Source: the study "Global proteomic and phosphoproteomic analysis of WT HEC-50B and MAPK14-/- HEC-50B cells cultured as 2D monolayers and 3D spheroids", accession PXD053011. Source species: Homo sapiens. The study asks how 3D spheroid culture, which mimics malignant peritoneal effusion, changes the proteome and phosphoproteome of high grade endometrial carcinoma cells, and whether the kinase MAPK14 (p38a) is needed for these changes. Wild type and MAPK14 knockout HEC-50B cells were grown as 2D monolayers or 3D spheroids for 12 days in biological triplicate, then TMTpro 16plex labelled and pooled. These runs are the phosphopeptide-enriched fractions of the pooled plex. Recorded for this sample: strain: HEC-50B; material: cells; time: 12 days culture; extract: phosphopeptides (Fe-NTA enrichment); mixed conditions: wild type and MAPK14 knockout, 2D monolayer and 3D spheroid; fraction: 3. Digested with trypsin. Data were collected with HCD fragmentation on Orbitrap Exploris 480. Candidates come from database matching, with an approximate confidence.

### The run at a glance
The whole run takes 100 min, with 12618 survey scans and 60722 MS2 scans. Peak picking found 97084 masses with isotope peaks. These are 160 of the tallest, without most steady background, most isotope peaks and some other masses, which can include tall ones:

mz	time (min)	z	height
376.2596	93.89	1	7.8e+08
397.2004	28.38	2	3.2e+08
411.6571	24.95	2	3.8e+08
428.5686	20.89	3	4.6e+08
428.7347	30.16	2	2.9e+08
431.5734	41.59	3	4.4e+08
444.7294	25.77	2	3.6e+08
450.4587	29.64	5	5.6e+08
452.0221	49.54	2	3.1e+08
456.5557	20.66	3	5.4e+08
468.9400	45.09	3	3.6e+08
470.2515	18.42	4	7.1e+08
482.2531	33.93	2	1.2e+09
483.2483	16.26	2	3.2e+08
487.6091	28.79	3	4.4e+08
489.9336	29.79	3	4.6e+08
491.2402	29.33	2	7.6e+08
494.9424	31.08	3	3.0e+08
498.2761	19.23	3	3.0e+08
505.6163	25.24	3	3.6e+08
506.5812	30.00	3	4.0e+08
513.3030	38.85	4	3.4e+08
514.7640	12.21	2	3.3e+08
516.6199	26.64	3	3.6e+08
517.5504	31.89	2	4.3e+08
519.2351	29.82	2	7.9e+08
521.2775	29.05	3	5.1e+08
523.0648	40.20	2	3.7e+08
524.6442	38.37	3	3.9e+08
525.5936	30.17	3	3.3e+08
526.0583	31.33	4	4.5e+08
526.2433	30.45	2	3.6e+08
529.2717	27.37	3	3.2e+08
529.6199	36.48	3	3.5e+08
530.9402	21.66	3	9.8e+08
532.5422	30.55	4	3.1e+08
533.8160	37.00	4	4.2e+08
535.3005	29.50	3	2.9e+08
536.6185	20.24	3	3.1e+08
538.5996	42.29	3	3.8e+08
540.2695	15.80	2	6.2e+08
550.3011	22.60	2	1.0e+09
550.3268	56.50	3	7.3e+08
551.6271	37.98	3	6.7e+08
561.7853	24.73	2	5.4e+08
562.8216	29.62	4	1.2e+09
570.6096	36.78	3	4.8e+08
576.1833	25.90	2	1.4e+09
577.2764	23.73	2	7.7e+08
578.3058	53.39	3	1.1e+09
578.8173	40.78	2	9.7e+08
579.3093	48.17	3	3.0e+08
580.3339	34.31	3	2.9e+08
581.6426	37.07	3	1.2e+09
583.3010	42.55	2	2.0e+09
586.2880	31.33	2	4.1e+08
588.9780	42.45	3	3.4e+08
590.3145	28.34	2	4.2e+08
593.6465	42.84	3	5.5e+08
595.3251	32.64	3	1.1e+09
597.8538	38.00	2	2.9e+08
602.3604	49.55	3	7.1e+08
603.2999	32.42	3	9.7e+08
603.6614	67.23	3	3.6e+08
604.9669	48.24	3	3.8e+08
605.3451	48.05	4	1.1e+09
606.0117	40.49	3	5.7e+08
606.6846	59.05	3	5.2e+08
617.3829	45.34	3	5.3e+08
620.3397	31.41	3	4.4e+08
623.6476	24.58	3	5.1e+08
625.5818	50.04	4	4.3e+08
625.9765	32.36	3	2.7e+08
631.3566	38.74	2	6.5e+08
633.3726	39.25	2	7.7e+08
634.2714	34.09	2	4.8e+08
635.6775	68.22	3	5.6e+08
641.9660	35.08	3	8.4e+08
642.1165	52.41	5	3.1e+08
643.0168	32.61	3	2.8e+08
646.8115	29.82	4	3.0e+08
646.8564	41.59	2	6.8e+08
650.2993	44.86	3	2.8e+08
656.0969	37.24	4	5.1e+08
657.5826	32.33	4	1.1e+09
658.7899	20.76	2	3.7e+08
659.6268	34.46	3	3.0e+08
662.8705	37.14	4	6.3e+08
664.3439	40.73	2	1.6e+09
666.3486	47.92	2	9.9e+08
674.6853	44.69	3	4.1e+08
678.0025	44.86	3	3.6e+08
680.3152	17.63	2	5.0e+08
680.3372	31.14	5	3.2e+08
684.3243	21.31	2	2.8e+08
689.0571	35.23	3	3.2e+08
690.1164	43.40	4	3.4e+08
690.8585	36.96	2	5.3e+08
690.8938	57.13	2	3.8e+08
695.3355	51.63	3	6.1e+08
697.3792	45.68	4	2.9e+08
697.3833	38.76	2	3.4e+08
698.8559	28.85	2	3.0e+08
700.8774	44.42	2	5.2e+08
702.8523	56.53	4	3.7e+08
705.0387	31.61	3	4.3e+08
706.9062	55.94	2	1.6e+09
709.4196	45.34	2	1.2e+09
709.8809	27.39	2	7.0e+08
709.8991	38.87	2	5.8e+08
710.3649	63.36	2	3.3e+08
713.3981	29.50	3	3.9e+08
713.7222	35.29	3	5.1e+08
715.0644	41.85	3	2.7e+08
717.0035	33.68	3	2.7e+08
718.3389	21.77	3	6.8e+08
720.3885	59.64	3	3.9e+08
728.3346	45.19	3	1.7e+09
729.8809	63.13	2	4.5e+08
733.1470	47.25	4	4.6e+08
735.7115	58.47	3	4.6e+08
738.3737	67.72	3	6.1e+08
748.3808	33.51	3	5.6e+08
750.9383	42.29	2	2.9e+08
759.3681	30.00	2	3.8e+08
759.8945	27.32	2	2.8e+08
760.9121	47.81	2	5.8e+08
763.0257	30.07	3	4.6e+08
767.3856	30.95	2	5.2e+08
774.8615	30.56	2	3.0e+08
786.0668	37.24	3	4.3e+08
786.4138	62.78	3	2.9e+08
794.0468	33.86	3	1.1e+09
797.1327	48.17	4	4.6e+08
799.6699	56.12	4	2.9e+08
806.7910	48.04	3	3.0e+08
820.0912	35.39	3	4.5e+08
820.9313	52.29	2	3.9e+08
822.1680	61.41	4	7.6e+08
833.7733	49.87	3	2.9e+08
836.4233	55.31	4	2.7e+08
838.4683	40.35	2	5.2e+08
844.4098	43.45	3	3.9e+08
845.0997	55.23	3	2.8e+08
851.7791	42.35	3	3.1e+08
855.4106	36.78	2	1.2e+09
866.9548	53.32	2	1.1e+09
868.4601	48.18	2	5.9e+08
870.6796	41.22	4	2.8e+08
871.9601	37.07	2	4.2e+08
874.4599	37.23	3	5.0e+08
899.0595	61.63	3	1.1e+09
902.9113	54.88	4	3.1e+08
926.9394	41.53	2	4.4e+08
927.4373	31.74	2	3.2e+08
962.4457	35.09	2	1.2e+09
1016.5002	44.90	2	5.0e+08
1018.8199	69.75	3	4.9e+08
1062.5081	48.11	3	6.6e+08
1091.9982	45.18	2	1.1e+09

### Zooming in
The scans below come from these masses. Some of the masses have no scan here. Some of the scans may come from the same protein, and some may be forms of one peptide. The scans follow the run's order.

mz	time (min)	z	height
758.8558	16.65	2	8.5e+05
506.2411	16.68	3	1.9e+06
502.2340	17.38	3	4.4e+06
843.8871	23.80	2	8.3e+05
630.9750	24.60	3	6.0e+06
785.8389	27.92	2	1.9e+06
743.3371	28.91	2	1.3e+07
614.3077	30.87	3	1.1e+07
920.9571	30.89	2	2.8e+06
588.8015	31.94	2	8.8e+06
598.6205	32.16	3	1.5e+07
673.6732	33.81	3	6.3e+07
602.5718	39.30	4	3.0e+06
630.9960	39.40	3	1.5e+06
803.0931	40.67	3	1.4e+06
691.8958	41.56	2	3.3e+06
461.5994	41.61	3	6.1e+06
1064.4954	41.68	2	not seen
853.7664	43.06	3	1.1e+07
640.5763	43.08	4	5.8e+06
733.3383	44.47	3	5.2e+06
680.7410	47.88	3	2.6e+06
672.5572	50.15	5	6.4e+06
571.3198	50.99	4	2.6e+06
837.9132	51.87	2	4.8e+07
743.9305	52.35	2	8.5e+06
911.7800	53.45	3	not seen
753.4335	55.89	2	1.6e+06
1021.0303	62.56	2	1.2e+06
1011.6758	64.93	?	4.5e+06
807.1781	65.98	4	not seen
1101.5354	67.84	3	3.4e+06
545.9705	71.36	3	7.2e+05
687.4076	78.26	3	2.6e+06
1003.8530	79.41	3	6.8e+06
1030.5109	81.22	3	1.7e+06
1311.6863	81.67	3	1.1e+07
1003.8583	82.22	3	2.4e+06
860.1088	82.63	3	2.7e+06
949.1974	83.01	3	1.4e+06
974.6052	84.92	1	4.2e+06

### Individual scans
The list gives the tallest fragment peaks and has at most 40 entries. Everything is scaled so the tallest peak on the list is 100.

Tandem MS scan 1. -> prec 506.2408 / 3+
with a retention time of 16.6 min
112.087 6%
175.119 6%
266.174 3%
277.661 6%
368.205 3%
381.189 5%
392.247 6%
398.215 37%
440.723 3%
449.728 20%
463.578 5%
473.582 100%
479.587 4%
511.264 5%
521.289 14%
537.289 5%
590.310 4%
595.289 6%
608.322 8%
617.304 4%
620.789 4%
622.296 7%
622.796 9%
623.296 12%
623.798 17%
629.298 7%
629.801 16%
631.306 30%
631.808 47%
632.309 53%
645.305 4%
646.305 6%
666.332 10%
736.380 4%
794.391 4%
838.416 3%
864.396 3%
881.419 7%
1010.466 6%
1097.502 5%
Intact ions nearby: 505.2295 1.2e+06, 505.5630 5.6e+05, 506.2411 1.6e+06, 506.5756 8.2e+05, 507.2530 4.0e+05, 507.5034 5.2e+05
Putative peptide: [TMTpro]-SESQERPGS[Phospho]R [99%]
Assignments: prec-H3PO4+++ (473.582), y4-H3PO4 (398.215), y8-H3PO4++ (449.728), b2 (521.289), b3 (608.322), b1 (392.247), y1 (175.119), imm R-NH3 (112.087), y5-H3PO4++ (277.661), b6++ (511.264), b3-H2O (590.310), b4 (736.380)

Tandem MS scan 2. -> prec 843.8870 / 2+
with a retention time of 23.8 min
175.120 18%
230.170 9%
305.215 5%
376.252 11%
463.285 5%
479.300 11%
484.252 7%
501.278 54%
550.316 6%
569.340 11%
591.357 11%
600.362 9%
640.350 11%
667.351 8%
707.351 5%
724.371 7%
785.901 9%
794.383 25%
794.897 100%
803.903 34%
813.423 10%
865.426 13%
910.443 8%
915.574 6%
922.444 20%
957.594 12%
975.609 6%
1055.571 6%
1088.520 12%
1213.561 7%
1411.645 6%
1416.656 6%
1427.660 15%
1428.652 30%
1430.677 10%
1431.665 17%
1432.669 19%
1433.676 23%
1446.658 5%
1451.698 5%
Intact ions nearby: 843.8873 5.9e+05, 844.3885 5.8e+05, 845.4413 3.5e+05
Putative peptide: [TMTpro]-ASSEDAGPS[Phospho]PQTR [99%]
Assignments: prec-H3PO4++ (794.897), y4 (501.278), b5 (794.383), b7 (922.444), y1 (175.120), b6 (865.426), b9-H3PO4 (1088.520), b1 (376.252), y6-H3PO4 (667.351), y9-H3PO4 (910.443), y7-H3PO4 (724.371), y4-NH3 (484.252), b3 (550.316), whole tag (305.215), b2 (463.285)

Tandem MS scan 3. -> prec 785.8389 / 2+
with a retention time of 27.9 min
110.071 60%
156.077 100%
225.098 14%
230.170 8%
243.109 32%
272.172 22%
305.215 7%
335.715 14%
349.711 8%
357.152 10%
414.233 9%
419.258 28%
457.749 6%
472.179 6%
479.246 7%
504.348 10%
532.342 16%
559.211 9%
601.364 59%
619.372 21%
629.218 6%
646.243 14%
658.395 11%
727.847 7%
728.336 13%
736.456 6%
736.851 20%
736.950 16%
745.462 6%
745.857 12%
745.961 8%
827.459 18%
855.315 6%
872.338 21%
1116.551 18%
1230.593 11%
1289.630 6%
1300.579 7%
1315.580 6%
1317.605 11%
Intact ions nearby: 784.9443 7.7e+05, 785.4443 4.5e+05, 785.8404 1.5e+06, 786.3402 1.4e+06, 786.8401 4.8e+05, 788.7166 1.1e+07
Putative peptide: [TMTpro]-NIS[Phospho]PESSDNSH [99%]
Assignments: y1 (156.077), imm H (110.071), b3-H3PO4 (601.364), y2 (243.109), b1 (419.258), y8 (872.338), prec-H3PO4++ (736.851), b5-H3PO4 (827.459), b8-H3PO4 (1116.551), b2 (532.342), y6 (646.243), y2-H2O (225.098), b9-H3PO4 (1230.593), a2 (504.348), y3 (357.152), y5 (559.211), whole tag (305.215), y4 (472.179), y6-NH3 (629.218), y8-NH3 (855.315)

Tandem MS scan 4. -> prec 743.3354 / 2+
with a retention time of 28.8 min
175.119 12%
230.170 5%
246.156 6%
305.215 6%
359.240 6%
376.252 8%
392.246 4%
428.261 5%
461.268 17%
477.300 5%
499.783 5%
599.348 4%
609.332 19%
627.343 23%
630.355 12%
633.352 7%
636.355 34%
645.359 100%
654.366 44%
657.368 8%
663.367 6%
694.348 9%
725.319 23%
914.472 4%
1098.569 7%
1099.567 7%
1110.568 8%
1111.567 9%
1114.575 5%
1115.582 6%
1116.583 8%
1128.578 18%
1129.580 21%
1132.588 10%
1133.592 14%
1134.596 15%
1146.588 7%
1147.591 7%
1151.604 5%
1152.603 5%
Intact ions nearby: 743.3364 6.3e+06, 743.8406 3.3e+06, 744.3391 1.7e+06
Putative peptide: [TMTpro]-ATSS[Phospho]TQS[Phospho]LAR [45%]; alternatively [TMTpro]-ATS[Phospho]STQS[Phospho]LAR [35%]
The peaks do not settle the modification site.
Assignments, taking the likeliest candidate: y1 (175.119), prec-H3PO4++ (694.348), y6-H3PO4 (657.368), b1 (376.252), b4-H3PO4 (633.352), whole tag (305.215), y3 (359.240), y2 (246.156), b2 (477.300), y4-H3PO4 (428.261)

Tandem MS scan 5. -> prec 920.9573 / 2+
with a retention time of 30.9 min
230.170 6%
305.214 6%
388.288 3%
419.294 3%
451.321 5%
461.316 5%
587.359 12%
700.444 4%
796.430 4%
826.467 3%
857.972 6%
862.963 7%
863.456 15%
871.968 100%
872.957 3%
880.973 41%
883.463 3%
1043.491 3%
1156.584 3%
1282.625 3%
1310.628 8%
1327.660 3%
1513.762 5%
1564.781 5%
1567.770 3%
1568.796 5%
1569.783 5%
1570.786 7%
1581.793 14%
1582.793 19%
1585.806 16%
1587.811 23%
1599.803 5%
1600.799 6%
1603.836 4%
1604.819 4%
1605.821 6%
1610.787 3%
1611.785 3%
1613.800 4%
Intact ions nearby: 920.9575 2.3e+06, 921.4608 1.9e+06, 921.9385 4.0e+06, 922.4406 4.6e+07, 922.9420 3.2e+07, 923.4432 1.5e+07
Putative peptide: [TMTpro]-RGS[Phospho]LC[Carbamidomethyl]SGC[Carbamidomethyl]QK[TMTpro] [95%]
Assignments: prec-H3PO4++ (871.968), b3-H3PO4 (587.359), whole tag (305.214), b1 (461.316), y1 (451.321), y4 (796.430), b4-H3PO4 (700.444), y7 (1156.584), y9-H3PO4 (1282.625), y5 (883.463), y6 (1043.491)

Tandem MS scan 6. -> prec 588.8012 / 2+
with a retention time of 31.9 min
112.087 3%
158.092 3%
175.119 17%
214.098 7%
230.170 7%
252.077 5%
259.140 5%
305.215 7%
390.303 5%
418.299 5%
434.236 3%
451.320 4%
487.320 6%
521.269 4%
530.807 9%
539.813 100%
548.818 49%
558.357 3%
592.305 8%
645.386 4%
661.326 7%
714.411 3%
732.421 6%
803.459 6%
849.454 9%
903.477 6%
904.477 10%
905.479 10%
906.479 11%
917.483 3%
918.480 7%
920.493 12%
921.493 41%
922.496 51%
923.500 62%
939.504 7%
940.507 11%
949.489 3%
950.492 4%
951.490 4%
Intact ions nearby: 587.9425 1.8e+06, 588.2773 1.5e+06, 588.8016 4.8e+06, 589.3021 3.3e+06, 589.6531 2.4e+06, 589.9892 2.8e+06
Putative peptide: [TMTpro]-IS[Phospho]ASSATR [99%]
Assignments: prec-H3PO4++ (539.813), y1 (175.119), y6 (592.305), y7-H3PO4 (661.326), whole tag (305.215), b2-H3PO4 (487.320), b5-H3PO4 (732.421), b6-H3PO4 (803.459), y2-NH3 (259.140), a1 (390.303), b1 (418.299), b4-H3PO4 (645.386), y5 (521.269), y1-NH3 (158.092), imm R-NH3 (112.087), y4 (434.236), b3-H3PO4 (558.357)

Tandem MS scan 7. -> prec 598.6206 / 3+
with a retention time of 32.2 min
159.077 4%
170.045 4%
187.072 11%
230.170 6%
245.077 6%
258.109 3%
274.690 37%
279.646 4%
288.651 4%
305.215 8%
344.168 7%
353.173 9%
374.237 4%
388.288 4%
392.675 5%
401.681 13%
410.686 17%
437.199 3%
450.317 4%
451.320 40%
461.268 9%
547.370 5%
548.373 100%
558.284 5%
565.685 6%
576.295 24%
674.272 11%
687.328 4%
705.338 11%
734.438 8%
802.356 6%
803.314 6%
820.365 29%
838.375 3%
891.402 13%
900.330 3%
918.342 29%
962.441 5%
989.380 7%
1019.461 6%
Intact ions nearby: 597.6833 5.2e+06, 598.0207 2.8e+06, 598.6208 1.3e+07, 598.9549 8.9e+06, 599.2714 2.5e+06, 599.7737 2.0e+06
Putative peptide: [TMTpro]-S[Phospho]SDEDAAGEPK[TMTpro] [80%]; alternatively [TMTpro]-SS[Phospho]DEDAAGEPK[TMTpro] [20%]
The peaks do not settle the modification site.
Assignments, taking the likeliest candidate: y2 (548.373), y1 (451.320), y2++ (274.690), b5 (918.342), b5-H3PO4 (820.365), b3-H3PO4 (576.295), b6-H3PO4 (891.402), b3 (674.272), b4-H3PO4 (705.338), internal DA (187.072), b2-H3PO4 (461.268), whole tag (305.215), y4 (734.438), b6 (989.380), internal DE (245.077), b8-H3PO4 (1019.461), b4 (803.314), b7-H3PO4 (962.441), internal DA-CO (159.077), internal DAA (258.109), b5-H2O (900.330)

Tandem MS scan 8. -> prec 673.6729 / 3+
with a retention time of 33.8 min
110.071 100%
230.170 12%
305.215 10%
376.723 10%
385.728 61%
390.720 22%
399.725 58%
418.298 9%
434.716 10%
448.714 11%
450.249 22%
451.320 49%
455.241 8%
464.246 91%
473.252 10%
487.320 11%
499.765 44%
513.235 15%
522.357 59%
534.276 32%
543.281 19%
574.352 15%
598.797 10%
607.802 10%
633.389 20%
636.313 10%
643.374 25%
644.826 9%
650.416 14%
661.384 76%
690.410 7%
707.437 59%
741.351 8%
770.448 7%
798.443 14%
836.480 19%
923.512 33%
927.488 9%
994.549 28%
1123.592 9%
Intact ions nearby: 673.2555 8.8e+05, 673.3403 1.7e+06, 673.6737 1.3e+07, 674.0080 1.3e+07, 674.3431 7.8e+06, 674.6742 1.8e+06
Putative peptide: [TMTpro]-LS[Phospho]SSHEASEGQAK[TMTpro] [70%]; alternatively [TMTpro]-LSS[Phospho]SHEASEGQAK[TMTpro] [20%]; alternatively [TMTpro]-LSSS[Phospho]HEASEGQAK[TMTpro] [5%]
The peaks do not settle the modification site.
Assignments, taking the likeliest candidate: imm H (110.071), b6-H3PO4++ (464.246), b4-H3PO4 (661.384), y2 (522.357), y4 (707.437), b5-H3PO4++ (399.725), y1 (451.320), b7-H3PO4++ (499.765), y6 (923.512), y7 (994.549), y3-NH3 (633.389), y5 (836.480), b8-H3PO4++ (543.281), b6++ (513.235), b3-H3PO4 (574.352), y3 (650.416), b5-H3PO4 (798.443), b5++ (448.714), b2-H3PO4 (487.320), whole tag (305.215), b10-H3PO4++ (636.313), b9-H3PO4++ (607.802), b6-H3PO4 (927.488), y8 (1123.592), b1 (418.298), b4-H2O (741.351), y4-NH3 (690.410)

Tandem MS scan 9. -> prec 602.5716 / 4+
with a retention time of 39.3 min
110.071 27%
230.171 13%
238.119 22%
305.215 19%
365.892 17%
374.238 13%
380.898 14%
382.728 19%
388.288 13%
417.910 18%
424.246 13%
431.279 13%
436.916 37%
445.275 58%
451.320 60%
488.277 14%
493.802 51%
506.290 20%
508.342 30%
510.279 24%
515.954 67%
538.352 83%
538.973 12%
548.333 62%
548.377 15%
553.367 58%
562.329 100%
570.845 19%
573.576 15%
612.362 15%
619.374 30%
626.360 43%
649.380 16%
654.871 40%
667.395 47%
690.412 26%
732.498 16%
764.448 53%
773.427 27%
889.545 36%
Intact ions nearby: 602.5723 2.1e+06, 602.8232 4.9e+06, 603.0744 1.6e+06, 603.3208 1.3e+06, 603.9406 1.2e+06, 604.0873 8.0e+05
Putative peptide: [TMTpro]-RVSLEPHQGPGT[Phospho]PESK[TMTpro] [99%]
Assignments: b7++ (562.329), y2 (538.352), y1 (451.320), b5++ (445.275), y4 (764.448), b6++ (493.802), y3 (667.395), b8++ (626.360), b9++ (654.871), b9+++ (436.916), b5 (889.545), b12-H3PO4++ (773.427), imm H (110.071), y4++ (382.728), whole tag (305.215), b8+++ (417.910), y3-H2O (649.380), b11+++ (488.277), y5-H3PO4++ (424.246)

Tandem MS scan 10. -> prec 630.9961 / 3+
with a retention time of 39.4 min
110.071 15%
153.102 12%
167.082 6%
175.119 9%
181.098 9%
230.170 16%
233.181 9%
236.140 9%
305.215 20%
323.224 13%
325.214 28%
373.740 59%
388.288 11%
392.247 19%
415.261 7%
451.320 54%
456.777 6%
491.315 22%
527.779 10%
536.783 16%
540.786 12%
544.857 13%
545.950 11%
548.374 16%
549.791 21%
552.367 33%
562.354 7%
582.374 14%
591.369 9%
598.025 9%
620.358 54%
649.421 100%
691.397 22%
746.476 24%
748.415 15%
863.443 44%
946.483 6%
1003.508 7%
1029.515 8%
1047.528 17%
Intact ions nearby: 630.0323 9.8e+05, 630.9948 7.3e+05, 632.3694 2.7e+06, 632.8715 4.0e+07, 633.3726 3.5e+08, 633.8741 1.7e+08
Putative peptide: [TMTpro]-SVEAGDTT[Phospho]PPTK[TMTpro] [85%]; alternatively [TMTpro]-SVEAGDT[Phospho]TPPTK[TMTpro] [10%]
The peaks do not settle the modification site.
Assignments, taking the likeliest candidate: y3 (649.421), y4++ (373.740), y1 (451.320), b3 (620.358), b6 (863.443), y2 (552.367), y3++ (325.214), y4 (746.476), b4 (691.397), b2 (491.315), whole tag (305.215), b1 (392.247), b8-H3PO4 (1047.528), b5 (748.415), y5-H3PO4++ (415.261), b7-H2O (946.483)

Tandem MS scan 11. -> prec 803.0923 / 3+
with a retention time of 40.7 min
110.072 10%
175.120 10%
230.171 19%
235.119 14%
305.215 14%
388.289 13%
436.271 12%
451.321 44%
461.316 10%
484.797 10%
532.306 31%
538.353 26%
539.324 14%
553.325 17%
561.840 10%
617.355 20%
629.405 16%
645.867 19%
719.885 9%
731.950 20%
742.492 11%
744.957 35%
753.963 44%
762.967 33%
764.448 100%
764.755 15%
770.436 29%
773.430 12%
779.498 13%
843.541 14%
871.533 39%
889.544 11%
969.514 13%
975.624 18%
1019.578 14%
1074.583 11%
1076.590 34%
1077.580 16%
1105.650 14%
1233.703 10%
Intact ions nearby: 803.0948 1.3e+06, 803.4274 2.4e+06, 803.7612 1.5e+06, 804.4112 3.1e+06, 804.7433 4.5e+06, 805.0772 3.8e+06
Same neutral mass as scan 9, at another charge. A modification may sit on another residue here, which would move the fragments between the two sites. The peaks in common include that scan's y1, y2 and y4.
Putative peptide: [TMTpro]-RVS[Phospho]LEPHQGPGTPESK[TMTpro] [99%]
Assignments: y4 (764.448), y1 (451.321), b5-H3PO4 (871.533), y8 (1076.590), prec-H3PO4+++ (770.436), y2 (538.353), b8-H3PO4++ (617.355), b9-H3PO4++ (645.867), b7-H3PO4++ (553.325), b3-H3PO4 (629.405), internal PH (235.119), b7-H3PO4 (1105.650), whole tag (305.215), y7 (1019.578), b5 (969.514), b12-H3PO4++ (773.430), b5-H3PO4++ (436.271), b4-H3PO4 (742.492), imm H (110.072), b1 (461.316), b8-H3PO4 (1233.703), b6-H3PO4++ (484.797), y11++ (719.885)

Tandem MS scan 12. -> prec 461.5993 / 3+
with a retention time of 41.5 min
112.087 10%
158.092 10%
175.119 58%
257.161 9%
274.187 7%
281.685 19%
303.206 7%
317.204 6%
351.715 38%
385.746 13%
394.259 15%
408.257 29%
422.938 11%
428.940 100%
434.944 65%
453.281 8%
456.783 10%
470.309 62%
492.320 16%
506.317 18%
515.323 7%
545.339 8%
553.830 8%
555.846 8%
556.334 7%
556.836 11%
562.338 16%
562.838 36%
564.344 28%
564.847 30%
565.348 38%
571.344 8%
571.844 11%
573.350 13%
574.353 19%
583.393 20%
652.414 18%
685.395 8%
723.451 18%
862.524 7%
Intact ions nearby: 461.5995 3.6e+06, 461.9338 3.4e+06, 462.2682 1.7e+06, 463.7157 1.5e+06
Putative peptide: [TMTpro]-TRAS[Phospho]LPVVR [99%]
Assignments: prec-H3PO4+++ (428.940), y4 (470.309), y1 (175.119), b4-H3PO4++ (351.715), b5-H3PO4++ (408.257), y5 (583.393), b2++ (281.685), y6-H3PO4 (652.414), y7-H3PO4 (723.451), b7-H3PO4++ (506.317), y1-NH3 (158.092), imm R-NH3 (112.087), b6-H3PO4++ (456.783), y2-NH3 (257.161), b2-NH3 (545.339), b8-H3PO4++ (555.846), y4-NH3 (453.281), y2 (274.187), b3++ (317.204)

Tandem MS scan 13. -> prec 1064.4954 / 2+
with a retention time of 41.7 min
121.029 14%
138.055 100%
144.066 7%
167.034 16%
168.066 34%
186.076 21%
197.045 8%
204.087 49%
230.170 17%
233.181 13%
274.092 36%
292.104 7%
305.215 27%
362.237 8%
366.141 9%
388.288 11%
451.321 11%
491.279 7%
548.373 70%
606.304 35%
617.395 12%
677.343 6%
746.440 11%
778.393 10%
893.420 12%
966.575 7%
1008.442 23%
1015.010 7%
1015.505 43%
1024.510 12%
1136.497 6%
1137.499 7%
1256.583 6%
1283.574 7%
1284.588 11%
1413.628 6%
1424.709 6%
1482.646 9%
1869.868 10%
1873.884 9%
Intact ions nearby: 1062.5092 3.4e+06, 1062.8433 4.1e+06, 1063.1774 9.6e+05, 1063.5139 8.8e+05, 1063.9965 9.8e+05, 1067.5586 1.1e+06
Putative peptide: [TMTpro]-GEDATDDQFES[Phospho]PK[TMTpro] isolated at M+1 [99%]
Assignments: y2 (548.373), prec-H3PO4++ isotope (1015.505), b3 (606.304), whole tag (305.215), b7 (1008.442), b6 (893.420), y3-H3PO4 (617.395), b9 isotope (1284.588), y4-H3PO4 (746.440), y1 (451.321), b5 (778.393), b1 (362.237), b2 (491.279), b9 (1283.574), prec-H3PO4++ (1015.010), b8 isotope (1137.499), b8 (1136.497), b4 (677.343)

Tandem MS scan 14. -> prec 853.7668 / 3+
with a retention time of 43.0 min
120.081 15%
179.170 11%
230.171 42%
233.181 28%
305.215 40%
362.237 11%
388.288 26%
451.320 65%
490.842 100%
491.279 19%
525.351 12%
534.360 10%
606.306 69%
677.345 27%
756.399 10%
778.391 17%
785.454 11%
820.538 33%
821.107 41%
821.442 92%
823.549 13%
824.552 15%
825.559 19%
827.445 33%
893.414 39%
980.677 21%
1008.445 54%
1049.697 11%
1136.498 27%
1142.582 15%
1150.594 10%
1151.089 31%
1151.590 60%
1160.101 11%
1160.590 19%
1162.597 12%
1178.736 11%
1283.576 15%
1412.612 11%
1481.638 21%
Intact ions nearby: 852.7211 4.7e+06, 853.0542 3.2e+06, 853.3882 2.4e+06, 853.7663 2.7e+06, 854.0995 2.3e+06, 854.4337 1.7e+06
Putative peptide: [TMTpro]-GEDATDDQFES[Phospho]PK[TMTpro]K[TMTpro] [99%]
Assignments: y3++ (490.842), prec-H3PO4+++ isotope (821.442), b3 (606.306), y1 (451.320), b7 (1008.445), prec-H3PO4+++ (821.107), whole tag (305.215), b6 (893.414), b4 (677.345), b8 (1136.498), b11-H3PO4 (1481.638), y3 (980.677), b2 (491.279), b5 (778.391), b9 (1283.576), imm F (120.081), y4-H3PO4++ (525.351), b10 (1412.612), y4-H3PO4 (1049.697), b1 (362.237), y5-H3PO4 (1178.736)

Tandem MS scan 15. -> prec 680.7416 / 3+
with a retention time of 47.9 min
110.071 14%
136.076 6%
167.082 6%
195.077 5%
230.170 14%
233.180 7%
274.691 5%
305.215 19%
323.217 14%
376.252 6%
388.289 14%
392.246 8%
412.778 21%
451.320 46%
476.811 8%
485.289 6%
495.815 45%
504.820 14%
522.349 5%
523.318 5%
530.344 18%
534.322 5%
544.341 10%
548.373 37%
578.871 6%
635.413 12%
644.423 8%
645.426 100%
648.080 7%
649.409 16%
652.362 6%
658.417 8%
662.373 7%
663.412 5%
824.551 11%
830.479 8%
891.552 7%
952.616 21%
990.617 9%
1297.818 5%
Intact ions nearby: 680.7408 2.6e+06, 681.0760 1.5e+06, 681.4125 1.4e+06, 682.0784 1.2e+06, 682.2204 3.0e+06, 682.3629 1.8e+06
Putative peptide: [TMTpro]-SK[TMTpro]PS[Phospho]PPLPPK[TMTpro] [99%]
Assignments: y3 (645.426), y1 (451.320), b4-H3PO4++ (495.815), y2 (548.373), b2++ (412.778), y6 (952.616), whole tag (305.215), b7-H3PO4++ (649.409), y3++ (323.217), b2 (824.551), b5-H3PO4++ (544.341), b4-H3PO4 (990.617), b1 (392.246), y6++ (476.811), prec-H3PO4+++ (648.080), y2++ (274.691), b7-H3PO4 (1297.818)

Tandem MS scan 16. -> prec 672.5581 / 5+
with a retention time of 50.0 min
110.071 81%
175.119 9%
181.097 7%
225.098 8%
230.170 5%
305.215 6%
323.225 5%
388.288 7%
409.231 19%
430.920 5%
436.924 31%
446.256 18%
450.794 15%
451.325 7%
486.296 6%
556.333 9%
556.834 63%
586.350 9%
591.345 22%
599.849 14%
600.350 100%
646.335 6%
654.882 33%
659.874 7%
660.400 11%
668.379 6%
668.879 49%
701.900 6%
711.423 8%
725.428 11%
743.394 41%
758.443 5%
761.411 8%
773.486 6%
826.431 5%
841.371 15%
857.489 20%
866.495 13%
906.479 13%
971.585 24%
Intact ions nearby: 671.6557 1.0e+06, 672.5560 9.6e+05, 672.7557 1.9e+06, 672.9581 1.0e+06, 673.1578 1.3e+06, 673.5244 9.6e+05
Putative peptide: [TMTpro]-K[TMTpro]YPDSHLPTLGSK[TMTpro]T[Phospho]PPAS[Phospho]PHR [65%]; alternatively [TMTpro]-K[TMTpro]YPDSHLPTLGS[Phospho]K[TMTpro]TPPAS[Phospho]PHR [15%]; alternatively [TMTpro]-K[TMTpro]YPDSHLPT[Phospho]LGSK[TMTpro]TPPAS[Phospho]PHR [10%]
The peaks do not settle the modification site.
Assignments, taking the likeliest candidate: b5++ (600.350), imm H (110.071), b4++ (556.834), b6++ (668.879), y7-H3PO4 (743.394), b5-H2O++ (591.345), y3 (409.231), b6+++ (446.256), y7 (841.371), b2++ (450.794), y14-H3PO4++ (906.479), b7++ (725.428), y1 (175.119), internal SH (225.098), b6-H2O++ (659.874), whole tag (305.215)

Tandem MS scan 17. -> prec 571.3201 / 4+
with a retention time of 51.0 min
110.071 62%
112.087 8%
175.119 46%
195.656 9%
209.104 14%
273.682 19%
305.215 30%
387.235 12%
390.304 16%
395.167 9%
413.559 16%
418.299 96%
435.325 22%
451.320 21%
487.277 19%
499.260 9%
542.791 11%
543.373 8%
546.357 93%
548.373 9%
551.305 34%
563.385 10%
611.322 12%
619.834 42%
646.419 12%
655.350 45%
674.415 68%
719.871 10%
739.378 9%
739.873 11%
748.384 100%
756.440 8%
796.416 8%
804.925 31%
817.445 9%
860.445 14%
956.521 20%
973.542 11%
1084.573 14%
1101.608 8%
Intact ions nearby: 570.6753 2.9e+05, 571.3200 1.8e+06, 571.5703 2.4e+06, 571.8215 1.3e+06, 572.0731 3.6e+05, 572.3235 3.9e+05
Putative peptide: [TMTpro]-LQQLGEAHQAETEVLRR [99%]
Assignments: y13++ (748.384), b1 (418.299), b2 (546.357), b3 (674.415), imm H (110.071), y1 (175.119), y10++ (619.834), y9++ (551.305), y14++ (804.925), whole tag (305.215), y8++ (487.277), a1 (390.304), y10+++ (413.559), y9-NH3 (1084.573), internal AH (209.104), y15-NH3++ (860.445), y10-NH3++ (611.322), y6++ (387.235), a3 (646.419), y8 (973.542), y13-NH3++ (739.873), y9-NH3++ (542.791), y12++ (719.871), internal GEAH (395.167), y13+++ (499.260), y13-H2O++ (739.378), y4 (543.373), imm R-NH3 (112.087), y9 (1101.608), y14-NH3++ (796.416), y6-NH3 (756.440)

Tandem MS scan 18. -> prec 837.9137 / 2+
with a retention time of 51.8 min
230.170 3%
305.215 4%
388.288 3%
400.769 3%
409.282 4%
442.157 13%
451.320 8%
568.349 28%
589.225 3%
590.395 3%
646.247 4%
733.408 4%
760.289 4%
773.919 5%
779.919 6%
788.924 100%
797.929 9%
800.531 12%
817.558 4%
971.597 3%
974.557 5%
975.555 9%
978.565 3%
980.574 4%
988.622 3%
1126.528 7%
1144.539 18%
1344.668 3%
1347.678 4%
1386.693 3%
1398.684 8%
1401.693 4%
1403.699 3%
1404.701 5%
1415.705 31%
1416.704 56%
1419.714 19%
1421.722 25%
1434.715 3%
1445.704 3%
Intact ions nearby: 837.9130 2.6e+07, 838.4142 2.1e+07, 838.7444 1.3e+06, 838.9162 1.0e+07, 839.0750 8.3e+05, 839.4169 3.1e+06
Putative peptide: [Acetyl]-S[Phospho]TGGDFGNPLRK[TMTpro] [95%]
Assignments: prec-H3PO4++ (788.924), y7++ (568.349), b5-H3PO4 (442.157), y4-NH3 (800.531), y1 (451.320), b11-H3PO4 (1126.528), whole tag (305.215), y4 (817.558), b7-H3PO4 (646.247), y11++ (733.408), b8-H3PO4 (760.289), y2-NH3 (590.395), y6 (988.622), b6-H3PO4 (589.225), y6-NH3 (971.597)

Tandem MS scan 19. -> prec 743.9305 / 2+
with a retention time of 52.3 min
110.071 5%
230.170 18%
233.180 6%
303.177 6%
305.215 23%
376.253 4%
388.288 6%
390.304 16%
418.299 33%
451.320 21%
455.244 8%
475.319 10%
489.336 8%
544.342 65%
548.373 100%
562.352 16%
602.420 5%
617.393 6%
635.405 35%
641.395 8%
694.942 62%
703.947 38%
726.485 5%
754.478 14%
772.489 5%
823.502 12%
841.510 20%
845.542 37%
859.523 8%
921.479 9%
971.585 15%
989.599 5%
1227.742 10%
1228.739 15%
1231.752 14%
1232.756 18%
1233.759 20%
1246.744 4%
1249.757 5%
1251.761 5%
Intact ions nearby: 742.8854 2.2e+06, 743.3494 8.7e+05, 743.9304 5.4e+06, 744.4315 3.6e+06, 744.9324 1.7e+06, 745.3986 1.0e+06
Putative peptide: [TMTpro]-IGS[Phospho]PLSPK[TMTpro] [99%]
Assignments: y2 (548.373), b3-H3PO4 (544.342), prec-H3PO4++ (694.942), y5 (845.542), y3 (635.405), b1 (418.299), whole tag (305.215), y1 (451.320), b6-H3PO4 (841.510), a1 (390.304), y7-H3PO4 (971.585), b5-H3PO4 (754.478), b2 (475.319), b6-H2O (921.479), b4-H3PO4 (641.395), y3-H2O (617.393)

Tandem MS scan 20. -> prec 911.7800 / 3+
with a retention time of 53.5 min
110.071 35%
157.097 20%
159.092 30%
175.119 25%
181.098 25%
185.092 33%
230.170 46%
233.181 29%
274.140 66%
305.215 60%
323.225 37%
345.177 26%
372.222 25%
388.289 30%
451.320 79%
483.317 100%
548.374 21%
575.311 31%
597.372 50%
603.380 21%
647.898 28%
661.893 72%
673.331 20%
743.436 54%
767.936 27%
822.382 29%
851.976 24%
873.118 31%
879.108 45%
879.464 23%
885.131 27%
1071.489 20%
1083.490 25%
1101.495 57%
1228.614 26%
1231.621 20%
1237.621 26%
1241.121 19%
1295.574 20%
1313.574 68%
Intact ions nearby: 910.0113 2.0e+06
Putative peptide: [TMTpro]-K[TMTpro]LDVEEPDSANSS[Phospho]FYSTR [40%]; alternatively [TMTpro]-K[TMTpro]LDVEEPDSANS[Phospho]SFYSTR [30%]; alternatively [TMTpro]-K[TMTpro]LDVEEPDS[Phospho]ANSSFYSTR [15%]
The peaks do not settle the modification site.
Assignments, taking the likeliest candidate: b3++ (483.317), b6++ (661.893), y12-H3PO4 (1313.574), whole tag (305.215), y10-H3PO4 (1101.495), b5++ (597.372), b8++ (767.936), y1 (175.119), y5 (673.331)

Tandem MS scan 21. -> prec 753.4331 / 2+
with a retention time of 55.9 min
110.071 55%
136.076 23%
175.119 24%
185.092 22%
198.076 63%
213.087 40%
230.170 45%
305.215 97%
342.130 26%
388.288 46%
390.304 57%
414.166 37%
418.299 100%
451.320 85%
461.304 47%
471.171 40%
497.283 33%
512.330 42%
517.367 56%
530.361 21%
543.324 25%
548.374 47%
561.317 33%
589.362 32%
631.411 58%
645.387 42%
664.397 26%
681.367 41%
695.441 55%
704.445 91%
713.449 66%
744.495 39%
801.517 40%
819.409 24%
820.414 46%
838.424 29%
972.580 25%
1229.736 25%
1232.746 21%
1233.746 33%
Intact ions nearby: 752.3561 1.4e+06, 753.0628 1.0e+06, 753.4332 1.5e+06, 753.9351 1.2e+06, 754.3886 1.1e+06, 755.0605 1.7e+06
Putative peptide: [TMTpro]-IVNLGSS[Phospho]K[TMTpro] [85%]; alternatively [TMTpro]-IVNLGS[Phospho]SK[TMTpro] [15%]
The peaks do not settle the modification site.
Assignments, taking the likeliest candidate: b1 (418.299), whole tag (305.215), prec-H3PO4++ (704.445), y1 (451.320), b3 (631.411), a1 (390.304), b2 (517.367), b5 (801.517), b4 (744.495), y4-H3PO4 (664.397)

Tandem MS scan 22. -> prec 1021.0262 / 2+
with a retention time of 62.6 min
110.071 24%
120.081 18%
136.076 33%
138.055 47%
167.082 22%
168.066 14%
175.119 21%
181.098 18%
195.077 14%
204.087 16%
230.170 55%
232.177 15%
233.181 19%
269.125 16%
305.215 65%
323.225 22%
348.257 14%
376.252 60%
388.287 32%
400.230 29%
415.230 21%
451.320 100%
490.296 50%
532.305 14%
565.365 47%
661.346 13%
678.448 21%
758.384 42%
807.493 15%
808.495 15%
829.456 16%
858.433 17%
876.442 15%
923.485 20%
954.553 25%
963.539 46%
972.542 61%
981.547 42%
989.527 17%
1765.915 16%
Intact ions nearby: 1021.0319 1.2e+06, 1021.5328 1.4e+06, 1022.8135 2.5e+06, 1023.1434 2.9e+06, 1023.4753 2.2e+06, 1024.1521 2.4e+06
Putative peptide: [TMTpro]-ASS[Phospho]ESQIFELNK[TMTpro] [70%]; alternatively [TMTpro]-ASSES[Phospho]QIFELNK[TMTpro] [15%]; alternatively [TMTpro]-AS[Phospho]SESQIFELNK[TMTpro] [10%]
The peaks do not settle the modification site.
Assignments, taking the likeliest candidate: y1 (451.320), whole tag (305.215), b1 (376.252), y2 (565.365), y5 (954.553), y3 (678.448), imm F (120.081), b7-H3PO4 (989.527), y4 isotope (808.495), y4 (807.493), b6-H3PO4 (876.442), a1 (348.257), b3-H3PO4 (532.305), b4-H3PO4 (661.346)

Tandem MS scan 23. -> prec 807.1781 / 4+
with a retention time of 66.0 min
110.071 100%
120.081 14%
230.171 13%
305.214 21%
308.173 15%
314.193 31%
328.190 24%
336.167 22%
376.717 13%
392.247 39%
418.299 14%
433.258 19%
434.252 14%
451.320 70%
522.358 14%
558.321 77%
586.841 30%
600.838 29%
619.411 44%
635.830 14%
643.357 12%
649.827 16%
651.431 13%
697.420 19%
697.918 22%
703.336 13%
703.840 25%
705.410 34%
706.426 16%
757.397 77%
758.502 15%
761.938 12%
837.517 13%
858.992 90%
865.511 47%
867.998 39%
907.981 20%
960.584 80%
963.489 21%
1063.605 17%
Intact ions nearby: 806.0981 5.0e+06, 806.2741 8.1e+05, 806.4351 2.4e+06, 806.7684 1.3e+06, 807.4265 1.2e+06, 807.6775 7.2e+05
Putative peptide: [TMTpro]-SPS[Phospho]PPLPTHIPPEPPRT[Phospho]PPFPAK[TMTpro] [98%]
Assignments: imm H (110.071), y13-H3PO4++ (858.992), y6 (960.584), b3-H3PO4 (558.321), y1 (451.320), b6-H3PO4 (865.511), y3 (619.411), b1 (392.247), b9-H3PO4++ (600.838), internal PTH (336.167), y10-H3PO4++ isotope (697.918), b6 (963.489), whole tag (305.214), y13++ (907.981), y10-H3PO4++ (697.420), b8-H3PO4 (1063.605), b9++ (649.827), y2 (522.358), imm F (120.081), y11-H3PO4++ (761.938), y14+++ (643.357)

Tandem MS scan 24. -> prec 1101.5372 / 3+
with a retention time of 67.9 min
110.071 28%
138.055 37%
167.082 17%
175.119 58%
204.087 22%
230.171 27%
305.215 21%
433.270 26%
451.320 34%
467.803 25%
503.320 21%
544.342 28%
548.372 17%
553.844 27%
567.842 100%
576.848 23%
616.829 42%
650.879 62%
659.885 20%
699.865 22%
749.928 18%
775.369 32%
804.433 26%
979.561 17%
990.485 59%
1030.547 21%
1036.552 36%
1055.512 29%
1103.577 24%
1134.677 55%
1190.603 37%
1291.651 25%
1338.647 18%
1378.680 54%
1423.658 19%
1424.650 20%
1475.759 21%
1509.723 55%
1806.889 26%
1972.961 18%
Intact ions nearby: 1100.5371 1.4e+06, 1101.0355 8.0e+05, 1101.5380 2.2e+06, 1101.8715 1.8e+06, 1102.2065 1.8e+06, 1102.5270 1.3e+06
Putative peptide: [TMTpro]-QK[TMTpro]S[Phospho]AEPS[Phospho]PTVMSTSLGSNLSELDR [95%]
Assignments: b5-H3PO4++ (567.842), y9 (990.485), y1 (175.119), b5-H3PO4 (1134.677), y14 (1509.723), y13 (1378.680), b5++ (616.829), y11 (1190.603), y17 (1806.889), b1 (433.270), y12 (1291.651), b3-H3PO4++ (467.803), y10 (1103.577), b7-H3PO4++ (699.865), whole tag (305.215), b4-H3PO4++ (503.320), y19-H3PO4 (1972.961)

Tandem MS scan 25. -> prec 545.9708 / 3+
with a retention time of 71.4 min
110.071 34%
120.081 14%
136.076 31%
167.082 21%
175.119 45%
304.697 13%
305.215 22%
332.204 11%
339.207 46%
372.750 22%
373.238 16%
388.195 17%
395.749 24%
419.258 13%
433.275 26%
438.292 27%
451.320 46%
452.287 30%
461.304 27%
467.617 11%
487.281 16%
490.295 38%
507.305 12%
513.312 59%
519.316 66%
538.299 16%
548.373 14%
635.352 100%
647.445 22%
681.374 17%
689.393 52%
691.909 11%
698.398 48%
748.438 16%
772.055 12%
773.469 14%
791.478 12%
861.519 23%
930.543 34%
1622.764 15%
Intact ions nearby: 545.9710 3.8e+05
Putative peptide: [TMTpro]-FRS[Phospho]LIPSYIR [99%]
Assignments: y5 (635.352), prec-H3PO4+++ (513.312), b3-H3PO4++ (339.207), y1 (175.119), y8-H3PO4 (930.543), imm Y (136.076), b1 (452.287), b4-H3PO4++ (395.749), y7 (861.519), whole tag (305.215), b3++ (388.195), y6 (748.438), y4 (538.299), imm F (120.081), b2++ (304.697)

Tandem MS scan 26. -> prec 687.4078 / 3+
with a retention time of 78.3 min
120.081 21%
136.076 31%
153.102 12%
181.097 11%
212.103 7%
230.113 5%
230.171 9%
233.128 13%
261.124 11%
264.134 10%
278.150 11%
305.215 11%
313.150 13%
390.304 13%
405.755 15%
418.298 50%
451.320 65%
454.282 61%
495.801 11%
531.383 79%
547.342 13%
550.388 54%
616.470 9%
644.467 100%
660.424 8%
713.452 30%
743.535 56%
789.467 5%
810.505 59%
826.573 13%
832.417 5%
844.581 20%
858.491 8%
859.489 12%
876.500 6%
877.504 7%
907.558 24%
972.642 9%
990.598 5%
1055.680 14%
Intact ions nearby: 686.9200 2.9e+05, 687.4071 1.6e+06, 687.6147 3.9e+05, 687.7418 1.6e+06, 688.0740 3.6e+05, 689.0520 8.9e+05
Putative peptide: [TMTpro]-ILIVTQT[Phospho]PPYVK[TMTpro] [99%]
Assignments: b3 (644.467), b2 (531.383), y1 (451.320), y5++ (454.282), y4 (810.505), b4 (743.535), y2 (550.388), b1 (418.298), imm Y (136.076), y3 (713.452), y5 (907.558), b5 (844.581), y4++ (405.755), b7-H3PO4 (1055.680), internal PY-CO (233.128), b5-H2O (826.573), a1 (390.304), internal PY (261.124), y6-H3PO4++ (495.801), whole tag (305.215), b6 (972.642), a3 (616.470), internal TQ-H2O (212.103), y6-H3PO4 (990.598), internal TQ (230.113)

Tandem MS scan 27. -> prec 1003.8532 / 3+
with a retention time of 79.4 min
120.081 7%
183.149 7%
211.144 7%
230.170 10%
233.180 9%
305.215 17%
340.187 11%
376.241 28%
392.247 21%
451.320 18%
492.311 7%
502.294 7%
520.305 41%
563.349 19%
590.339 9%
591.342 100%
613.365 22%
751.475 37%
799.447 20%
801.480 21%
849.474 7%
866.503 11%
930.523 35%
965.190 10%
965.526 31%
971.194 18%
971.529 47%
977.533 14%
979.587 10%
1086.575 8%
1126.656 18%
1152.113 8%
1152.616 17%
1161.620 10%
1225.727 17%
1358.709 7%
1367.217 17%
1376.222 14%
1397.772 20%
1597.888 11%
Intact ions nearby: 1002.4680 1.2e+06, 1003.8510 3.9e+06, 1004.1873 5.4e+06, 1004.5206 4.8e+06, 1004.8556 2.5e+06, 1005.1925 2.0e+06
Putative peptide: [TMTpro]-SQAPLESS[Phospho]LDSLGDVFLDSGRK[TMTpro] [65%]; alternatively [TMTpro]-SQAPLES[Phospho]SLDSLGDVFLDSGRK[TMTpro] [30%]
The peaks do not settle the modification site.
Assignments, taking the likeliest candidate: b3 (591.342), prec-H3PO4+++ isotope (971.529), b2 (520.305), y4 (751.475), b6 (930.523), y4++ (376.241), y8++ (613.365), b5 (801.480), b1 (392.247), y10 (1397.772), y12++ (799.447), a3 (563.349), prec-H3PO4+++ (971.194), y7 (1126.656), y1 (451.320), whole tag (305.215), y8 (1225.727), y12 (1597.888), internal PLE (340.187), y5 (866.503), y6 (979.587), b8-H3PO4 (1086.575), internal PL (211.144), y5-NH3 (849.474), a2 (492.311), internal PL-CO (183.149), imm F (120.081), b2-H2O (502.294)

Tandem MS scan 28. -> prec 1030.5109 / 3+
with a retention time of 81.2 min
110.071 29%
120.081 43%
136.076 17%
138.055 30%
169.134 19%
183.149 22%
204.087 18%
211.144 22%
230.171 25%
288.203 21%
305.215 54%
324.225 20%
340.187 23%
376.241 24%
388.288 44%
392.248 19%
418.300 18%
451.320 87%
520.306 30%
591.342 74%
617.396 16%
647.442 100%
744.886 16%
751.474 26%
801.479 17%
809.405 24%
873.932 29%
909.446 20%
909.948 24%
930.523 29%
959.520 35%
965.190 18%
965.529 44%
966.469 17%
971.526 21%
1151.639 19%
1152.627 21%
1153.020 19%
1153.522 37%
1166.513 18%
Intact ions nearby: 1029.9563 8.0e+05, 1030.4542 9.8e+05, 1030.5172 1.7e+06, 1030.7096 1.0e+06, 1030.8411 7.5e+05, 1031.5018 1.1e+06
Putative peptide: [TMTpro]-SQAPLES[Phospho]S[Phospho]LDSLGDVFLDSGRK[TMTpro] [35%]; alternatively [TMTpro]-SQAPLES[Phospho]SLDS[Phospho]LGDVFLDSGRK[TMTpro] [30%]; alternatively [TMTpro]-SQAPLESS[Phospho]LDS[Phospho]LGDVFLDSGRK[TMTpro] [25%]
The peaks do not settle the modification site.
Assignments, taking the likeliest candidate: y1 (451.320), b3 (591.342), whole tag (305.215), imm F (120.081), b2 (520.306), b6 (930.523), y4 (751.474), y4++ (376.241), internal PLE (340.187), b1 (392.248), b5 (801.479)

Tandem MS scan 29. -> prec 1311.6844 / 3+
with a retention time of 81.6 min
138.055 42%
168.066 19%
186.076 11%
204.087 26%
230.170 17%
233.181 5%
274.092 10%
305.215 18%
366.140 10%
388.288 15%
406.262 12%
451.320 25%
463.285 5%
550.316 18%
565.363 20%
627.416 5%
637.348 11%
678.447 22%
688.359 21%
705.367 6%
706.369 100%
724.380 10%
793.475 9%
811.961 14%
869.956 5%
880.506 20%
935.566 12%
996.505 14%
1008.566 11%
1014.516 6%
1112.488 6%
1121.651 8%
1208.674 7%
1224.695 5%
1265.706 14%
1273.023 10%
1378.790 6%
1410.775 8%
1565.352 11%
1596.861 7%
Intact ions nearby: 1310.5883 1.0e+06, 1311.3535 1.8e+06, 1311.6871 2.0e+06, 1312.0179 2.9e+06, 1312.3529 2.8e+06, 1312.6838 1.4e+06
Putative peptide: [TMTpro]-TGSSS[Phospho]PPGGPPK[TMTpro]PGSQLDSMLGSLQSDLNK[TMTpro] isolated at M+1 [98%]
Assignments: b5-H3PO4 (706.369), y1 (451.320), y3 (678.447), y5 (880.506), y2 (565.363), whole tag (305.215), b3 (550.316), y9 (1265.706), b1 (406.262), b4 (637.348), y6 (1008.566), y4 (793.475), y21++ (1410.775), y7 (1121.651), y8 (1208.674), y12 (1596.861), y10 (1378.790), b9-H3PO4 (1014.516), b9 (1112.488), internal PPK[TMTpro] (627.416), b2 (463.285), b12++ (869.956)

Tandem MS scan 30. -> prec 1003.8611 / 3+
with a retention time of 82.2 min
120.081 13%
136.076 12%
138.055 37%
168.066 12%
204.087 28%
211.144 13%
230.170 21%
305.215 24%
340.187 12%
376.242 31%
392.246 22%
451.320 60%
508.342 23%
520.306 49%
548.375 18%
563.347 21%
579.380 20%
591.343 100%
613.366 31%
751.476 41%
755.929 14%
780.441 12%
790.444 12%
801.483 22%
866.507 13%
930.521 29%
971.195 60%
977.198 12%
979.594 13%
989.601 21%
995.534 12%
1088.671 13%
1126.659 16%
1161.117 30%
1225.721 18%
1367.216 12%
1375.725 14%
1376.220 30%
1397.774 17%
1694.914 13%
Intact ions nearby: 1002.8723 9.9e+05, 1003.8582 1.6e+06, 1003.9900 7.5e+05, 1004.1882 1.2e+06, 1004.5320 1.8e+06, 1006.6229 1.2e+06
Putative peptide: [TMTpro]-SQAPLESSLDS[Phospho]LGDVFLDSGRK[TMTpro] [75%]; alternatively [TMTpro]-SQAPLES[Phospho]SLDSLGDVFLDSGRK[TMTpro] [5%]; alternatively [TMTpro]-SQAPLESS[Phospho]LDSLGDVFLDSGRK[TMTpro] [5%]
The peaks do not settle the modification site.
Assignments, taking the likeliest candidate: b3 (591.343), y1 (451.320), prec-H3PO4+++ (971.195), b2 (520.306), y4 (751.476), y8++ (613.366), y4++ (376.242), y19-H3PO4++ (1161.117), b6 (930.521), whole tag (305.215), b5 (801.483), b1 (392.246), a3 (563.347), y8 (1225.721), y10 (1397.774), y7 (1126.659), y11++ (755.929), imm F (120.081), y5 (866.507), y6 (979.594), internal PL (211.144), y13-H3PO4 (1694.914), y12-H3PO4++ (790.444), internal PLE (340.187)

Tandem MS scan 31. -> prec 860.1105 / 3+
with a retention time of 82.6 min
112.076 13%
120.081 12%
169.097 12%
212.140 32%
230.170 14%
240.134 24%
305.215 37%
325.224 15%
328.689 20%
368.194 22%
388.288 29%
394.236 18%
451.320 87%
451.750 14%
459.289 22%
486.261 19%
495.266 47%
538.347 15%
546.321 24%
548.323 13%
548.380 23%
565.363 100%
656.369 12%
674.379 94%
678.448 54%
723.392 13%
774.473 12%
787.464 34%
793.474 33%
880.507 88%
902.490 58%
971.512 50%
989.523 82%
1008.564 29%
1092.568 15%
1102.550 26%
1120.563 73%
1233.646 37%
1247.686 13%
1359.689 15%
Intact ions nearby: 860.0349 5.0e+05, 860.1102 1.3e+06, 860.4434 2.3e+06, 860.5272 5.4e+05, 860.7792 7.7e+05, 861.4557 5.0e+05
Putative peptide: [TMTpro]-PGSQLDSMLGS[Phospho]LQSDLNK[TMTpro] [99%]
Assignments: y2 (565.363), b4 (674.379), y5 (880.507), y1 (451.320), b7 (989.523), b8 (1120.563), b6 (902.490), y3 (678.448), b7-H2O (971.512), whole tag (305.215), b9 (1233.646), b5 (787.464), y4 (793.474), y6 (1008.564), b8-H2O (1102.550), b3 (546.321), b2 (459.289), a8 (1092.568), b11-H3PO4 (1359.689), y9-H3PO4 (1247.686), b4-H2O (656.369)

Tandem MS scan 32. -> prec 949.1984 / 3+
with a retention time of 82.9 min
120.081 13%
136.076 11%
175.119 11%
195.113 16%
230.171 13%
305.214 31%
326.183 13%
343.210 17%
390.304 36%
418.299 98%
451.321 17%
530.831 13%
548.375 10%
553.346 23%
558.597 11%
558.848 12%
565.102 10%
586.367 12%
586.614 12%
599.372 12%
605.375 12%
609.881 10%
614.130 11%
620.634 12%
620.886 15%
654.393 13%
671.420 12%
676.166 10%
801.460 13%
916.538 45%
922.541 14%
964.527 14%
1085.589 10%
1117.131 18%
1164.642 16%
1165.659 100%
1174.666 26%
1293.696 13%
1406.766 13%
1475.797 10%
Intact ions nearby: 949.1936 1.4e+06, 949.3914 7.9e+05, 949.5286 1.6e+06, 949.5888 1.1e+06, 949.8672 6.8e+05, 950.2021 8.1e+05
Putative peptide: [TMTpro]-LPPK[TMTpro]VES[Phospho]LESLYFTPIPAR [99%]
Assignments: y18-H3PO4++ (1165.659), b1 (418.299), prec-H3PO4+++ (916.538), a1 (390.304), whole tag (305.214), y5 (553.346), y17-H3PO4++ (1117.131), y3 (343.210), y10 (1164.642), internal PP (195.113), y8 (964.527), y7 (801.460), y6 (654.393), imm F (120.081), y11 (1293.696), y12 (1406.766), y3-NH3 (326.183), b7-H3PO4++ (671.420), y1 (175.119), imm Y (136.076), y13-H3PO4 (1475.797)

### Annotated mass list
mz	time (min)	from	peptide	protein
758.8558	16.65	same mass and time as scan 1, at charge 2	[TMTpro]-SESQERPGS[Phospho]R	LARP1B
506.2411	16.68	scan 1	[TMTpro]-SESQERPGS[Phospho]R	LARP1B
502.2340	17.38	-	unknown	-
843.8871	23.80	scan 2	[TMTpro]-ASSEDAGPS[Phospho]PQTR	KIAA1217
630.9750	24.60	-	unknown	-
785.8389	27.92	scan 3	[TMTpro]-NIS[Phospho]PESSDNSH	LARP1B
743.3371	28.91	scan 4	[TMTpro]-ATSS[Phospho]TQS[Phospho]LAR (site uncertain)	NUMA1
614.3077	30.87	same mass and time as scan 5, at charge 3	[TMTpro]-RGS[Phospho]LC[Carbamidomethyl]SGC[Carbamidomethyl]QK[TMTpro]	PXN
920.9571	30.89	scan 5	[TMTpro]-RGS[Phospho]LC[Carbamidomethyl]SGC[Carbamidomethyl]QK[TMTpro]	PXN
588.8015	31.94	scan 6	[TMTpro]-IS[Phospho]ASSATR	PXN
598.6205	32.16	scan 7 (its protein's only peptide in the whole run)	[TMTpro]-S[Phospho]SDEDAAGEPK[TMTpro] (site uncertain)	POLR3C (rests on one peptide)
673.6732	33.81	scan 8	[TMTpro]-LS[Phospho]SSHEASEGQAK[TMTpro] (site uncertain)	PHACTR4
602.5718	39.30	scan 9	[TMTpro]-RVSLEPHQGPGT[Phospho]PESK[TMTpro]	NUMA1
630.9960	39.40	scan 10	[TMTpro]-SVEAGDTT[Phospho]PPTK[TMTpro] (site uncertain)	PHACTR4
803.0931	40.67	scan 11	[TMTpro]-RVS[Phospho]LEPHQGPGTPESK[TMTpro]	NUMA1
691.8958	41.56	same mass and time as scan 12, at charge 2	[TMTpro]-TRAS[Phospho]LPVVR	KIAA1217
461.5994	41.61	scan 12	[TMTpro]-TRAS[Phospho]LPVVR	KIAA1217
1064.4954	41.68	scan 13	[TMTpro]-GEDATDDQFES[Phospho]PK[TMTpro] isolated at M+1	KIAA1217
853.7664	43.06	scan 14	[TMTpro]-GEDATDDQFES[Phospho]PK[TMTpro]K[TMTpro]	KIAA1217
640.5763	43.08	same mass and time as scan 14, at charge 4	[TMTpro]-GEDATDDQFES[Phospho]PK[TMTpro]K[TMTpro]	KIAA1217
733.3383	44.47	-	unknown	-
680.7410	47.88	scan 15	[TMTpro]-SK[TMTpro]PS[Phospho]PPLPPK[TMTpro]	PHACTR4
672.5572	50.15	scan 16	[TMTpro]-K[TMTpro]YPDSHLPTLGSK[TMTpro]T[Phospho]PPAS[Phospho]PHR (site uncertain)	KIAA1217
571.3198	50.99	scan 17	[TMTpro]-LQQLGEAHQAETEVLRR	NUMA1
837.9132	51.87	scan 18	[Acetyl]-S[Phospho]TGGDFGNPLRK[TMTpro]	RAB6A
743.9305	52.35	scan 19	[TMTpro]-IGS[Phospho]PLSPK[TMTpro]	LARP1B
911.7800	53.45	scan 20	[TMTpro]-K[TMTpro]LDVEEPDSANSS[Phospho]FYSTR (site uncertain)	NUMA1
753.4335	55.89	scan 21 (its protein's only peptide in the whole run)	[TMTpro]-IVNLGSS[Phospho]K[TMTpro] (site uncertain)	PHF5A (rests on one peptide)
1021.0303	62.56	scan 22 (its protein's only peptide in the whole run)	[TMTpro]-ASS[Phospho]ESQIFELNK[TMTpro] (site uncertain)	MLPH (rests on one peptide)
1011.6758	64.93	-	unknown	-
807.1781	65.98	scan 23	[TMTpro]-SPS[Phospho]PPLPTHIPPEPPRT[Phospho]PPFPAK[TMTpro]	PHACTR4
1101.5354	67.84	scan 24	[TMTpro]-QK[TMTpro]S[Phospho]AEPS[Phospho]PTVMSTSLGSNLSELDR	PXN
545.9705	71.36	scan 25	[TMTpro]-FRS[Phospho]LIPSYIR	RAB6A (or a close relative)
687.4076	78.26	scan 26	[TMTpro]-ILIVTQT[Phospho]PPYVK[TMTpro]	LARP1B
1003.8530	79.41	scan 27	[TMTpro]-SQAPLESS[Phospho]LDSLGDVFLDSGRK[TMTpro] (site uncertain)	NUMA1
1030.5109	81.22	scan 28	[TMTpro]-SQAPLES[Phospho]S[Phospho]LDSLGDVFLDSGRK[TMTpro] (site uncertain)	NUMA1
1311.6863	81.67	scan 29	[TMTpro]-TGSSS[Phospho]PPGGPPK[TMTpro]PGSQLDSMLGSLQSDLNK[TMTpro] isolated at M+1	PXN
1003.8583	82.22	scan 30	[TMTpro]-SQAPLESSLDS[Phospho]LGDVFLDSGRK[TMTpro] (site uncertain)	NUMA1
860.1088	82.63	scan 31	[TMTpro]-PGSQLDSMLGS[Phospho]LQSDLNK[TMTpro]	PXN
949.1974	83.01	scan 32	[TMTpro]-LPPK[TMTpro]VES[Phospho]LESLYFTPIPAR	NUMA1
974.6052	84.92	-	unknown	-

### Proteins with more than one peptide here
- Scans 1, 3, 19 and 26: 4 peptides of La-related protein 1B (LARP1B, Q659C4). These scans cover residues 88-97, 338-345, 448-459 and 904-914 of its 914 residues.
- Scans 2, 12, 13, 14 and 16: 5 peptides of Sickle tail protein homolog (KIAA1217, Q5T5P2). These scans cover residues 166-174, 457-477, 1083-1095 and 1558-1571 of its 1943 residues.
- Scans 4, 9, 11, 17, 20, 27, 28, 30 and 32: 6 peptides of Nuclear mitotic apparatus protein 1 (NUMA1, Q14980). These scans cover residues 771-787, 1763-1803, 1822-1839, 1850-1859 and 1989-2004 of its 2115 residues.
- Scans 5, 6, 24, 29 and 31: 5 peptides of Paxillin (PXN, P49023). These scans cover residues 124-147, 257-264, 318-347 and 531-540 of its 591 residues.
- Scans 8, 10, 15 and 23: 4 peptides of Phosphatase and actin regulator 4 (PHACTR4, Q8IZ21). These scans cover residues 21-32, 175-187, 288-297 and 342-364 of its 702 residues.
- Scans 18 and 25: 2 peptides of Ras-related protein Rab-6A (RAB6A, P20340). These scans cover residues 2-13 and 75-84 of its 208 residues. 1 of the peptides could also come from a close relative.